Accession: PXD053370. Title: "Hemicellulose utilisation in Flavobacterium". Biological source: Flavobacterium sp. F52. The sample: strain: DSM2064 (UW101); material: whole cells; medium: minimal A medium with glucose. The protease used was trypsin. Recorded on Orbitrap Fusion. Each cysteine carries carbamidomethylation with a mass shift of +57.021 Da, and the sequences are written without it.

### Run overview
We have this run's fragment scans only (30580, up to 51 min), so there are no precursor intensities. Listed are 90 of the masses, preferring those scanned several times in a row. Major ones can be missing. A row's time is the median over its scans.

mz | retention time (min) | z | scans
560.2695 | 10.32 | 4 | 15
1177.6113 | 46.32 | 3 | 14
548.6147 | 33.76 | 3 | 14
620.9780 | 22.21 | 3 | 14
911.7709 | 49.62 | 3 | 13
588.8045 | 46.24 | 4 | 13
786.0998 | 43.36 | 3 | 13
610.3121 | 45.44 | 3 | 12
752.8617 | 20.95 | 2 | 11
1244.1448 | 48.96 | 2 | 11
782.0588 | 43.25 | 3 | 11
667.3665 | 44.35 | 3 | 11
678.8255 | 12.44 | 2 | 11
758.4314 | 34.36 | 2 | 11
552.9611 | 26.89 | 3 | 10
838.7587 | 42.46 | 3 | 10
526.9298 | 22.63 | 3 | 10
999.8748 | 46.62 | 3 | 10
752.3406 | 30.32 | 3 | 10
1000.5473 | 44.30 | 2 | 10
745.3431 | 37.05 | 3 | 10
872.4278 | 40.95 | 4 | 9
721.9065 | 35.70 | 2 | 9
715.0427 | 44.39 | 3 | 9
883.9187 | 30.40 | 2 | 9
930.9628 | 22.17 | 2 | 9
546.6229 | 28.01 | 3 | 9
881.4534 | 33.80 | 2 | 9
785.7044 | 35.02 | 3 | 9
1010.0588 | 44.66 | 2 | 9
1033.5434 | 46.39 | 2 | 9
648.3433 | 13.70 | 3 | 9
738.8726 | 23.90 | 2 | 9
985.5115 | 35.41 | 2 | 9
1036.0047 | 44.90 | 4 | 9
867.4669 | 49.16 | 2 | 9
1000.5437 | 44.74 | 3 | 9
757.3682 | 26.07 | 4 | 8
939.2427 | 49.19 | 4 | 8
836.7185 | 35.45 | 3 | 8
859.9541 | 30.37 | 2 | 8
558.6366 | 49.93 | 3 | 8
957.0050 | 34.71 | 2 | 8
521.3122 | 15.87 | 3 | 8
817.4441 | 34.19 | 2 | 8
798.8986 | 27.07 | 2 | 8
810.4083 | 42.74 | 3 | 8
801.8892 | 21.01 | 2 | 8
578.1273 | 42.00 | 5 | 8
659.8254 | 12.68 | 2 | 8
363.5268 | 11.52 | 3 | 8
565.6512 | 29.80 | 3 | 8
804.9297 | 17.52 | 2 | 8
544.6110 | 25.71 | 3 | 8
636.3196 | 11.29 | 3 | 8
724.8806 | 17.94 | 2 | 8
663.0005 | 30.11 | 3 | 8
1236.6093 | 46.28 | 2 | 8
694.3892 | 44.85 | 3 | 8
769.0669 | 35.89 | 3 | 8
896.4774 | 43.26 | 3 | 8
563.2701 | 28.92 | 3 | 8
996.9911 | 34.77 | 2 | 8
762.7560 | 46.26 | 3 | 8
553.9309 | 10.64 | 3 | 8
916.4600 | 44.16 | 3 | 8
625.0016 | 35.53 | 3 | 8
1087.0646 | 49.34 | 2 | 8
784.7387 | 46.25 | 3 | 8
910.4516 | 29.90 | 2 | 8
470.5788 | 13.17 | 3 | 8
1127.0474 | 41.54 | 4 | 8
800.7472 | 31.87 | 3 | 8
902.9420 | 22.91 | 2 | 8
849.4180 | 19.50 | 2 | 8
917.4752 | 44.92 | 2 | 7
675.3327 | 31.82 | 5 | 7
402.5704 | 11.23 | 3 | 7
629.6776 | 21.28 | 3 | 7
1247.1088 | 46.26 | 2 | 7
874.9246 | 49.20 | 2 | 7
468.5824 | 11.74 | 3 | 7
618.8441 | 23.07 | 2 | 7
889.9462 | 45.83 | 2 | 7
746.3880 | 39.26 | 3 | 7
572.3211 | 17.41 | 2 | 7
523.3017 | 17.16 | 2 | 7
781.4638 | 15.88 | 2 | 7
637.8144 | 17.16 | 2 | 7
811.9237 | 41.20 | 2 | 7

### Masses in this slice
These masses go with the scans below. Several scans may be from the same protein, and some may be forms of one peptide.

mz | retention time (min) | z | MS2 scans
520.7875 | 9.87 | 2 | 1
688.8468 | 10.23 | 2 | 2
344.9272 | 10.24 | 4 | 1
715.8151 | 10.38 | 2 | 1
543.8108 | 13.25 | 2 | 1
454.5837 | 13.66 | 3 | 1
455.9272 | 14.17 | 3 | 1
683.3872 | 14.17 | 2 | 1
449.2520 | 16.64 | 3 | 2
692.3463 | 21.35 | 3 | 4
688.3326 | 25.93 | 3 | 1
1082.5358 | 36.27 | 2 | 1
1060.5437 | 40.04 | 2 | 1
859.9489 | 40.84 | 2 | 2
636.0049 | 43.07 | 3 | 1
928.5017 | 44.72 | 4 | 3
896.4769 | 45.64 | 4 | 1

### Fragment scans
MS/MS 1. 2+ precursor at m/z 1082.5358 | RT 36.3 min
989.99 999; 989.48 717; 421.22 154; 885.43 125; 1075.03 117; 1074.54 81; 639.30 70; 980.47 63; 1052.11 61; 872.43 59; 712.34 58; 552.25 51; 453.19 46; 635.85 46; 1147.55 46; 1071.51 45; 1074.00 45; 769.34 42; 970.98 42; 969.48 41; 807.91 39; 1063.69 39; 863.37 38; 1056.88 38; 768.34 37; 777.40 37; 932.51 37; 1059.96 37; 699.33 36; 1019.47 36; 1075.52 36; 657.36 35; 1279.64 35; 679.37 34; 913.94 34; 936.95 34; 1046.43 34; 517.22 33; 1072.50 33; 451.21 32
Assigned peaks:
421.22  b4
453.19  internal PHMS
552.25  b5
639.30  b6
679.37  y5
699.33  internal PHMSFV
768.34  b7-H2O
872.43  y14++
885.43  b8
980.47  y16-H2O++
989.48  y16++
989.99  y16++ iso1
1071.51  b9
1074.00  precursor-NH3++
1279.64  y10
Peptide: SVPHMSFVWGDKNVEYLR [probable, 90%]

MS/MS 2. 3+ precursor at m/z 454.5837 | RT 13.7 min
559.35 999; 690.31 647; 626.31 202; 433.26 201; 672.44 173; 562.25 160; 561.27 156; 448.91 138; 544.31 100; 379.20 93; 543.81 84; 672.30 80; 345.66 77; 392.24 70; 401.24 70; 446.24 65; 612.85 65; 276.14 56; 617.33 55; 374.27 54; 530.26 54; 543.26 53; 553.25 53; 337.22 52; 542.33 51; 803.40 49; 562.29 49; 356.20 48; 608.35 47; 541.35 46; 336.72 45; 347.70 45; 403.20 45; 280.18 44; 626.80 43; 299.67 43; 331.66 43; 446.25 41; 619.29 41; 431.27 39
Assigned peaks:
276.14  b2
280.18  y5++
336.72  y6++
345.66  b6++
374.27  y3
392.24  y7-H2O++
401.24  y7++
433.26  precursor-CH4SO+++
446.24  b4
448.91  precursor-NH3+++
542.33  y5-NH3
543.26  b5-H2O
543.81  y10++
544.31  y10++ iso1
559.35  y5
561.27  b5
626.31  b6-CH4SO
672.30  b6-H2O
672.44  y6
690.31  b6
803.40  b7
Peptide: M[+15.9949]KVADEIGQVKK [secure, 99%]
From: chorismate mutase (aroF, A0AAC9D037, Flavobacterium anhuiense)

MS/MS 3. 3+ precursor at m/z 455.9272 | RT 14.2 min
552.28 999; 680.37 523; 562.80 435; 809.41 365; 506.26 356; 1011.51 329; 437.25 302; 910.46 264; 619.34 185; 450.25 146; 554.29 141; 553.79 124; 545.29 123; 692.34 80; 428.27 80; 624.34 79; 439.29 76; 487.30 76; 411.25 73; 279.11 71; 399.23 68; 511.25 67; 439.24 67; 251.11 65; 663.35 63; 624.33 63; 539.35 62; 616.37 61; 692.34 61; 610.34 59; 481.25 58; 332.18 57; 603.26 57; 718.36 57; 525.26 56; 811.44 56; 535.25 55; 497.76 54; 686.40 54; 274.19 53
Assigned peaks:
332.18  y5-NH3++
437.25  y3
439.29  b4-NH3
450.25  precursor-NH3+++
506.26  y8++
535.25  y4-NH3
539.35  b5-H2O
552.28  y4
553.79  y9-H2O++
554.29  y9-H2O++ iso1
562.80  y9++
610.34  y10-H2O++
619.34  y10++
663.35  y5-NH3
680.37  y5
686.40  b6
809.41  y6
910.46  y7
1011.51  y8
Peptide: KIITTEKDYVR [secure, 99%]
From: Tetraacyldisaccharide 4'-kinase (lpxK, A0ABY0M3L8, Flavobacterium anhuiense)

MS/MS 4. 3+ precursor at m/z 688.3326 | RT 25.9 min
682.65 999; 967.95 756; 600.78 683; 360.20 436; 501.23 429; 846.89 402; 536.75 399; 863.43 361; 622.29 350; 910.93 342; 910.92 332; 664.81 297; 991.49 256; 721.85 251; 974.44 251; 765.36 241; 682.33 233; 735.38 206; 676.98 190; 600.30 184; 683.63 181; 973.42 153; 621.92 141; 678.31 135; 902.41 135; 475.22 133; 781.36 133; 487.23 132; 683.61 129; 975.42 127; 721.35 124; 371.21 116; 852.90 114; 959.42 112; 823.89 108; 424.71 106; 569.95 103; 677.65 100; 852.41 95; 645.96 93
Assigned peaks:
360.20  y3
475.22  y4
501.23  b8++
536.75  b9++
600.30  y10++
600.78  b10++
622.29  y5
664.81  b11++
678.31  b6
682.33  precursor-H2O+++
682.65  precursor-NH3+++
721.35  b12++
721.85  y12++
735.38  y6
765.36  y13++
846.89  y14++
863.43  y7
902.41  y15-NH3++
910.92  y15++
959.42  y16-NH3++
967.95  y16++
991.49  y8
Peptide: KNQYSGWHAQQLFDQGR [secure, 99%]

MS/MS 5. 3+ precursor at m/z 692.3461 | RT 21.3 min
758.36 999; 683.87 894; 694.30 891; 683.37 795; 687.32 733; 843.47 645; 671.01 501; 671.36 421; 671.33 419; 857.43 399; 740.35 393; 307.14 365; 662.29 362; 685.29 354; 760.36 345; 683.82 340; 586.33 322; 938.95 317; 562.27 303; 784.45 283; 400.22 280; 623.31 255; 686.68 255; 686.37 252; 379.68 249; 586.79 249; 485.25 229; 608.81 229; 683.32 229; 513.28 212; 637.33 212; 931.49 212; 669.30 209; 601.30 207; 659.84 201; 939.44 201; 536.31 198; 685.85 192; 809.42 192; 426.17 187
Assigned peaks:
307.14  y2
379.68  y7++
400.22  b4
669.30  y6-H2O
671.01  precursor-CH4SO+++
671.36  b7
685.85  b14-H2O++
686.68  precursor-NH3+++
687.32  y6
740.35  y7-H2O
758.36  y7
784.45  b8
857.43  y8
931.49  b9
Peptide: AKAETGLLM[+15.9949]GTEVATAAHCK [probable, 90%]
From: chorismate mutase (aroF, A0AAC9D037, Flavobacterium anhuiense)

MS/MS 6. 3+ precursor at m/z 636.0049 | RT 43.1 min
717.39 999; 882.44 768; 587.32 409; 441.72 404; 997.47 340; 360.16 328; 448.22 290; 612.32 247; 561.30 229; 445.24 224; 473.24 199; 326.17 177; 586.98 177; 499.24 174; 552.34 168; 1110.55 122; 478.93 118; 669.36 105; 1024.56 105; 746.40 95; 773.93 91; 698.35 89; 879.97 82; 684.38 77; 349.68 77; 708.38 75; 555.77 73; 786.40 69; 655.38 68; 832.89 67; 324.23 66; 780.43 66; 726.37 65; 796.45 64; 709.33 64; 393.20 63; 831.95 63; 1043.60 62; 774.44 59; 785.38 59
Assigned peaks:
324.23  internal LPL
326.17  internal PDL
349.68  y6++
360.16  b3
393.20  y7++
441.72  y8++
445.24  a4
448.22  y4
473.24  b4
499.24  y9++
552.34  internal PLIID
555.77  y10++
561.30  y5
586.98  y16+++
612.32  y11++
698.35  y6
708.38  y13-H2O++
717.39  y13++
773.93  y14++
780.43  b14++
785.38  y7
796.45  b7
879.97  y16++
882.44  y8
997.47  y9
1024.56  b9
1110.55  y10
Peptide: FPDLPLIIDPSHITGDR [secure, 99%]
From: chorismate mutase (aroF, A0AAC9D037, Flavobacterium anhuiense)

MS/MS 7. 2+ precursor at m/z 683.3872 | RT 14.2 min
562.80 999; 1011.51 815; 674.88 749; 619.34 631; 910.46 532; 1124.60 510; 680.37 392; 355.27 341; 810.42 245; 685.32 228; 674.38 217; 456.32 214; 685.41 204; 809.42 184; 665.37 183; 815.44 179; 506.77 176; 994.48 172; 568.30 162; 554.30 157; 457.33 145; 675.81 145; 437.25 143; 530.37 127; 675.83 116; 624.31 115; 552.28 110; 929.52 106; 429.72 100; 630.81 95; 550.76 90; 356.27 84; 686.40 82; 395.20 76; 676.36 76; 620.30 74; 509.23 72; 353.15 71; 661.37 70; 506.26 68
The same neutral mass as scan 3, at another charge and at about the same time. Recurring here: that scan's y4, y5, y6, y7, y8, y8++, y9++ and y10++.
Assigned peaks:
355.27  b3
437.25  y3
456.32  b4
506.26  y8++
552.28  y4
562.80  y9++
619.34  y10++
674.38  precursor-H2O++
674.88  precursor-NH3++
680.37  y5
686.40  b6
809.42  y6
910.46  y7
929.52  b8
994.48  y8-NH3
1011.51  y8
1124.60  y9
Peptide: KIITTEKDYVR [secure, 99%]
From: Tetraacyldisaccharide 4'-kinase (lpxK, A0ABY0M3L8, Flavobacterium anhuiense)

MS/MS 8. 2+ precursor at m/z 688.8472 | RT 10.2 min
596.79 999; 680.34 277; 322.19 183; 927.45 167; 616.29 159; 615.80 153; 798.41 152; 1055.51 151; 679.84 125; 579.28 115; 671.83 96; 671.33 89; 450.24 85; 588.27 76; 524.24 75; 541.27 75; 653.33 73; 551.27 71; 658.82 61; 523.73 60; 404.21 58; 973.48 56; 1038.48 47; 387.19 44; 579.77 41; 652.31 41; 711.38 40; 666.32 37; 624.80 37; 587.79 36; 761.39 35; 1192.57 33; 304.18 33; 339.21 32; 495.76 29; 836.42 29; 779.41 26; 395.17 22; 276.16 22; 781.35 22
Assigned peaks:
276.16  y2
304.18  b3-H2O
322.19  b3
387.19  y3-NH3
395.17  internal HQE
404.21  y3
450.24  b4
524.24  y4-NH3
541.27  y4
551.27  b10++
579.28  b5
587.79  y10-H2O++
588.27  y10-NH3++
596.79  y10++
615.80  b11++
616.29  b11++ iso1
653.33  y11++
666.32  b6
679.84  precursor-H2O++
680.34  precursor-NH3++
711.38  y6
761.39  b7-H2O
779.41  b7
798.41  y7
836.42  b8
927.45  y8
973.48  b9
1038.48  y9-NH3
1055.51  y9
1192.57  y10
Peptide: AIHQESIGHQEK [secure, 99%]
From: chorismate mutase (aroF, A0AAC9D037, Flavobacterium anhuiense)

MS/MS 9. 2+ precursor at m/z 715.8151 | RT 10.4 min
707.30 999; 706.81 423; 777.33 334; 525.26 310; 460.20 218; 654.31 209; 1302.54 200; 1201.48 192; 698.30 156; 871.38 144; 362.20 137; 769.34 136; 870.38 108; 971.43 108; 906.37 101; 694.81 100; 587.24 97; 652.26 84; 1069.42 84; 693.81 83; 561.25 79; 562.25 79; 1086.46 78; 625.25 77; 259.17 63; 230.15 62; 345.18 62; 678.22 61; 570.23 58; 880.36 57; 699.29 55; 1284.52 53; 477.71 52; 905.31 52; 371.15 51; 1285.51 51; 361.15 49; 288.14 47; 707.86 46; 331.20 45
Assigned peaks:
230.15  b2
345.18  b3
362.20  y3
460.20  b4
477.71  y8-NH3++
525.26  y4
561.25  b5
570.23  b10-NH3++
654.31  y5
706.81  precursor-H2O++
707.30  precursor-NH3++
769.34  y6
777.33  b7
870.38  y7
906.37  b8
971.43  y8
1069.42  b9
1086.46  y9
1201.48  y10
1284.52  b11
1285.51  y11-NH3
1302.54  y11
Peptide: KTDDTTDEYSQK [secure, 99%]
From: chorismate mutase (aroF, A0AAC9D037, Flavobacterium anhuiense)

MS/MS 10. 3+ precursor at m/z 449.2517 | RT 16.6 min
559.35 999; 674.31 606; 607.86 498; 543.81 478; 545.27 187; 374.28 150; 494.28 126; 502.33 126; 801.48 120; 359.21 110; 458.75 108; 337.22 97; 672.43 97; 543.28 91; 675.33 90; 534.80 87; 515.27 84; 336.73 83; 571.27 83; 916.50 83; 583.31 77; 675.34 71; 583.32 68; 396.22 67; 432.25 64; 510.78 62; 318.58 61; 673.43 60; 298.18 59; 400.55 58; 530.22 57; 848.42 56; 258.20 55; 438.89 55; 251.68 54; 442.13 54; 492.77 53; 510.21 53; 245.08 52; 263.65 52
Compared with scan 2, the neutral mass is about 16.00 Da lighter. Recurring here: scan 2's y3, y5, y6, y6++ and y10++. Moved by the same mass: that scan's b5 to 545.27, b6 to 674.31.
Assigned peaks:
336.73  y6++
359.21  b3
374.28  y3
458.75  y8++
494.28  y9++
502.33  y4
534.80  y10-H2O++
543.81  y10++
545.27  b5
559.35  y5
607.86  y11++
672.43  y6
674.31  b6
801.48  y7
916.50  y8
Peptide: MKVADEIGQVKK [secure, 99%]
From: chorismate mutase (aroF, A0AAC9D037, Flavobacterium anhuiense)

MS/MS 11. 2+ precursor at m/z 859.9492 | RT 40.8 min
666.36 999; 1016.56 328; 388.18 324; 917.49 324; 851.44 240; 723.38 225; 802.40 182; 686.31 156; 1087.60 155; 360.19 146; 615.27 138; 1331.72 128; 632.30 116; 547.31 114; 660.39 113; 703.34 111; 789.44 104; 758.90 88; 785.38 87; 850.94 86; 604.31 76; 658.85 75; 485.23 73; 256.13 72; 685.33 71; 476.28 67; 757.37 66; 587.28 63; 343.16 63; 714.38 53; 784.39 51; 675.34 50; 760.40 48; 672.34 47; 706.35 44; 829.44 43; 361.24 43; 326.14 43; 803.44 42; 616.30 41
Assigned peaks:
256.13  b3-H2O
360.19  a4
361.24  y3
388.18  b4
485.23  b5
547.31  y5
604.31  a6
615.27  b6-NH3
632.30  b6
660.39  y6
666.36  y12++
675.34  a7
685.33  b7-H2O
686.31  b7-NH3
703.34  b7
714.38  y13-H2O++
723.38  y13++
758.90  y14++
784.39  b8-H2O
785.38  b8-NH3
789.44  y7
802.40  b8
850.94  precursor-H2O++
851.44  precursor-NH3++
917.49  y8
1016.56  y9
1087.60  y10
1331.72  y12
Peptide: TTANPFAVQEIADTLK [secure, 99%]
From: chorismate mutase (aroF, A0AAC9D037, Flavobacterium anhuiense)

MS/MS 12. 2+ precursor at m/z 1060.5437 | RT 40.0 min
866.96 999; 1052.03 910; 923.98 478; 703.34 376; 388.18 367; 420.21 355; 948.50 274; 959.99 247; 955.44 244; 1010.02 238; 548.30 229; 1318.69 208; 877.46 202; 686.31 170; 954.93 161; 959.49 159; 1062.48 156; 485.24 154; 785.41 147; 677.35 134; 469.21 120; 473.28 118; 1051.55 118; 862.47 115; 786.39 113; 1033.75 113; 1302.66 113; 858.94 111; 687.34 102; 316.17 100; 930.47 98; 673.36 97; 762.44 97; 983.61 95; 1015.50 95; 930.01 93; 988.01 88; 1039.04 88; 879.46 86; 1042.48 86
Relative to scan 11, this peptide measures about 401.19 Da heavier. The peaks in common include scan 11's b4, b5 and b7. Shifted by that mass, divided by the ion's charge: scan 11's y3 to 762.44 (y7 here), y5 to 948.50 (y9 here), y8 to 1318.69 (y12 here), y12++ to 866.96 (y16++ here), y13++ to 923.98 (y17++ here).
Assigned peaks:
316.17  internal PFA
388.18  b4
420.21  y4
485.24  b5
548.30  y5
686.31  b7-NH3
703.34  b7
762.44  y7
866.96  y16++
877.46  y8
879.46  b17++
923.98  y17++
930.47  b9
948.50  y9
959.49  y18++
959.99  y18++ iso1
1010.02  y19++
1042.48  b10-NH3
1051.55  precursor-H2O++
1052.03  precursor-NH3++
1318.69  y12
Peptide: TTANPFAVQEIADTLKGTDK [secure, 99%]
From: chorismate mutase (aroF, A0AAC9D037, Flavobacterium anhuiense)

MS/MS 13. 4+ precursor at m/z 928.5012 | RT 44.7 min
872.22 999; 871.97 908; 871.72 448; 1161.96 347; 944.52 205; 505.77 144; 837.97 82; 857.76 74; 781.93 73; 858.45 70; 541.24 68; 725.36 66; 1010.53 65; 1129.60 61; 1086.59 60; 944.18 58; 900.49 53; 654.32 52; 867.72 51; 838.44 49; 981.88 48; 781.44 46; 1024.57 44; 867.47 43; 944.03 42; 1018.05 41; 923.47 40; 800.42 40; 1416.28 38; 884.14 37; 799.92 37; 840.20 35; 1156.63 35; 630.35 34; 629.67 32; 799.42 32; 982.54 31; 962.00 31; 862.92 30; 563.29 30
Assigned peaks:
505.77  y9++
541.24  internal PEWQ
563.29  y10++
629.67  y17+++
654.32  internal PEWQI
725.36  internal PEWQIA
781.44  y14++
781.93  y14++ iso1
837.97  y15++
871.72  y30++++
871.97  y30++++ iso1
872.22  y30++++ iso2
944.03  y17++
944.18  y25+++
981.88  y26+++
1010.53  y9
1024.57  y27+++
1086.59  y28+++
1129.60  y29+++
1161.96  y30+++
Peptide: NIPEWQIAIELQNKFPDLPLIIDPSHITGDRK [probable, 90%]
From: chorismate mutase (aroF, A0AAC9D037, Flavobacterium anhuiense)

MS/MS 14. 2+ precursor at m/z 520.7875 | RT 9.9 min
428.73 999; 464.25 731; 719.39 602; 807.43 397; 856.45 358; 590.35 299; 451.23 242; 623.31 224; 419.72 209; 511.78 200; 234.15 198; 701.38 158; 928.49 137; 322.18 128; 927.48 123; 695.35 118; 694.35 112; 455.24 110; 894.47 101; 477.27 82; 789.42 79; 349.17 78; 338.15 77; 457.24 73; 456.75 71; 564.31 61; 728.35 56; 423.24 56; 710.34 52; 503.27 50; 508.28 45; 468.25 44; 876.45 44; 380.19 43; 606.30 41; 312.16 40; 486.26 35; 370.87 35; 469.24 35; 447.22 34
Assigned peaks:
234.15  y2
322.18  b3
349.17  y3
380.19  internal HEL
419.72  y7-H2O++
423.24  a4
428.73  y7++
451.23  b4
455.24  y8-H2O++
464.25  y8++
477.27  y4
486.26  internal ELKD
508.28  internal HELK
511.78  precursor-H2O++
564.31  b5
590.35  y5
701.38  y6-H2O
719.39  y6
789.42  b7-H2O
807.43  b7
856.45  y7
876.45  b8-H2O
894.47  b8
927.48  y8
928.49  y8 iso1
Peptide: IAHELKDSK [secure, 99%]
From: chorismate mutase (aroF, A0AAC9D037, Flavobacterium anhuiense)

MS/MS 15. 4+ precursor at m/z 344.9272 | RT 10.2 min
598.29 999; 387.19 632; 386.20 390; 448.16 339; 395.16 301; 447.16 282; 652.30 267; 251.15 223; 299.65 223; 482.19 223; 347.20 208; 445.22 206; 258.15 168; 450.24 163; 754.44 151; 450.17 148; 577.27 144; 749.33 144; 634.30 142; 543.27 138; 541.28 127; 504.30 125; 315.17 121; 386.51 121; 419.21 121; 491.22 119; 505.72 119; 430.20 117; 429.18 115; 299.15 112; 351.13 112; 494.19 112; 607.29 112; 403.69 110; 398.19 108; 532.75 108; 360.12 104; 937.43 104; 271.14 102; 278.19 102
Assigned peaks:
271.14  y4++
299.65  y5++
386.20  y3-H2O
395.16  internal HQE
398.19  y10+++
450.24  b4
482.19  internal HQES
598.29  y5
Peptide: AIHQESIGHQEK [probable, 90%]
From: chorismate mutase (aroF, A0AAC9D037, Flavobacterium anhuiense)

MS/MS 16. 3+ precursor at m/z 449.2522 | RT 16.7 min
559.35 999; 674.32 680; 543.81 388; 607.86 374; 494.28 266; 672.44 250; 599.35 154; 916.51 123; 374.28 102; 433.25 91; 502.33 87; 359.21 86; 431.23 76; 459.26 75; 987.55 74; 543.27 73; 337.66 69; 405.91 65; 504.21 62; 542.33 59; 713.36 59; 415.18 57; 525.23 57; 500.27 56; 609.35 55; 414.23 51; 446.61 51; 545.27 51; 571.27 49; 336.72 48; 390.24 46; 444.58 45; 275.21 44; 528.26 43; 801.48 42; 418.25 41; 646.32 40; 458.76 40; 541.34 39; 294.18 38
The same precursor as scan 10 and at about the same time. Shared peaks include scan 10's y6, y6++, y7, y8, y8++, y9++, y10++ and y11++.
Assigned peaks:
275.21  y2
336.72  y6++
337.66  b6++
359.21  b3
374.28  y3
415.18  internal VADE
458.76  y8++
494.28  y9++
502.33  y4
542.33  y5-NH3
543.81  y10++
545.27  b5
559.35  y5
599.35  y11-NH3++
607.86  y11++
646.32  a6
672.44  y6
674.32  b6
801.48  y7
916.51  y8
987.55  y9
Peptide: MKVADEIGQVKK [secure, 99%]
From: chorismate mutase (aroF, A0AAC9D037, Flavobacterium anhuiense)

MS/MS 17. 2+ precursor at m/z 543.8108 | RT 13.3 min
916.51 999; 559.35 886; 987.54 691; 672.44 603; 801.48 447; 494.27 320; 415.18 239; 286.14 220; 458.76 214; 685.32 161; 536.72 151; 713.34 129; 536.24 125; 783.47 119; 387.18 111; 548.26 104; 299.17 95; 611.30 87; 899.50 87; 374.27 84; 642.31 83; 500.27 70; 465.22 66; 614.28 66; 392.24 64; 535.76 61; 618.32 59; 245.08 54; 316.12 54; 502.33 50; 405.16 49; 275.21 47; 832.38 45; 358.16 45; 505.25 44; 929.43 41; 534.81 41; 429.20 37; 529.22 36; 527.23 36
Compared with scan 10, this peptide measures about 259.13 Da lighter. Shared peaks include that scan's y3, y4, y5, y6, y7, y8, y8++ and y9++. Moved by the same mass: that scan's b5 to 286.14 (b3 here), b6 to 415.18 (b4 here).
Assigned peaks:
245.08  internal DE
275.21  y2
286.14  b3
299.17  internal IGQ
358.16  internal DEI
374.27  y3
387.18  a4
392.24  y7-H2O++
415.18  b4
429.20  internal ADEI
458.76  y8++
494.27  y9++
502.33  y4
534.81  precursor-H2O++
559.35  y5
672.44  y6
713.34  b7
783.47  y7-H2O
801.48  y7
916.51  y8
987.54  y9
Peptide: VADEIGQVKK [secure, 99%]
From: chorismate mutase (aroF, A0AAC9D037, Flavobacterium anhuiense)

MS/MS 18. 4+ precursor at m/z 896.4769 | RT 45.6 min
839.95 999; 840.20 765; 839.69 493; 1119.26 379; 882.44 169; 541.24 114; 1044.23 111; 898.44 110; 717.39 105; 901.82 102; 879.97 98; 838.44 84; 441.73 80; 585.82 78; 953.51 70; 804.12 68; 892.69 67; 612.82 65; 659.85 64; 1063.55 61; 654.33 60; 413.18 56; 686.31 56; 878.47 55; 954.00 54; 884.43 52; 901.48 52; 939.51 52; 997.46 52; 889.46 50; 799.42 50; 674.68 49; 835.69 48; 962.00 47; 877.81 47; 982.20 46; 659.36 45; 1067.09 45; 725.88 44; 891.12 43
Against scan 13, the neutral mass is about 128.10 Da lighter. Moved by the same mass, divided by the ion's charge: scan 13's y9 to 882.44 (y8 here), y9++ to 441.73 (y8++ here), y14++ to 717.39 (y13++ here), y17++ to 879.97 (y16++ here), y25+++ to 901.48 (y24+++ here).
Assigned peaks:
413.18  internal PEW
441.73  y8++
541.24  internal PEWQ
654.33  internal PEWQI
659.85  y12-H2O++
717.39  y13++
839.69  y29++++
839.95  y29++++ iso1
840.20  y29++++ iso2
877.81  y23+++
879.97  y16++
882.44  y8
901.48  y24+++
901.82  y24+++ iso1
953.51  y17++
997.46  y9
1119.26  y29+++
Peptide: NIPEWQIAIELQNKFPDLPLIIDPSHITGDR [probable, 90%]
From: chorismate mutase (aroF, A0AAC9D037, Flavobacterium anhuiense)

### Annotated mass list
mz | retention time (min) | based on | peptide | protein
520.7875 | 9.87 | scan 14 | IAHELKDSK | aroF
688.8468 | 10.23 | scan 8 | AIHQESIGHQEK | aroF
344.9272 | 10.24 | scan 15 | AIHQESIGHQEK | aroF
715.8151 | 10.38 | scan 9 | KTDDTTDEYSQK | aroF
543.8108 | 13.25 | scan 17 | VADEIGQVKK | aroF
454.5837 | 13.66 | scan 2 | M[+15.9949]KVADEIGQVKK | aroF
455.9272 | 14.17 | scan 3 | KIITTEKDYVR | lpxK
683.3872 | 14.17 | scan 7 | KIITTEKDYVR | lpxK
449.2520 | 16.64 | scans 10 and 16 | MKVADEIGQVKK | aroF
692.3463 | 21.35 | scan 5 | AKAETGLLM[+15.9949]GTEVATAAHCK | aroF
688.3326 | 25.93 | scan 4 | KNQYSGWHAQQLFDQGR | -
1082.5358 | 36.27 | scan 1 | SVPHMSFVWGDKNVEYLR | -
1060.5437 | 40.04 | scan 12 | TTANPFAVQEIADTLKGTDK | aroF
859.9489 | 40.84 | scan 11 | TTANPFAVQEIADTLK | aroF
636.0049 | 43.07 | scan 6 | FPDLPLIIDPSHITGDR | aroF
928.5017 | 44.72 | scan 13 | NIPEWQIAIELQNKFPDLPLIIDPSHITGDRK | aroF
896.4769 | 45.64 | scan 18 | NIPEWQIAIELQNKFPDLPLIIDPSHITGDR | aroF

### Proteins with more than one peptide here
- Scans 2, 5, 6, 8, 9, 10, 11, 12, 13, 14, 15, 16, 17 and 18: 11 peptides of chorismate mutase (aroF, A0AAC9D037, Flavobacterium anhuiense). These scans cover residues 37-45, 77-96, 112-131, 178-209, 261-272, 295-306 and 345-356 of its 360 residues.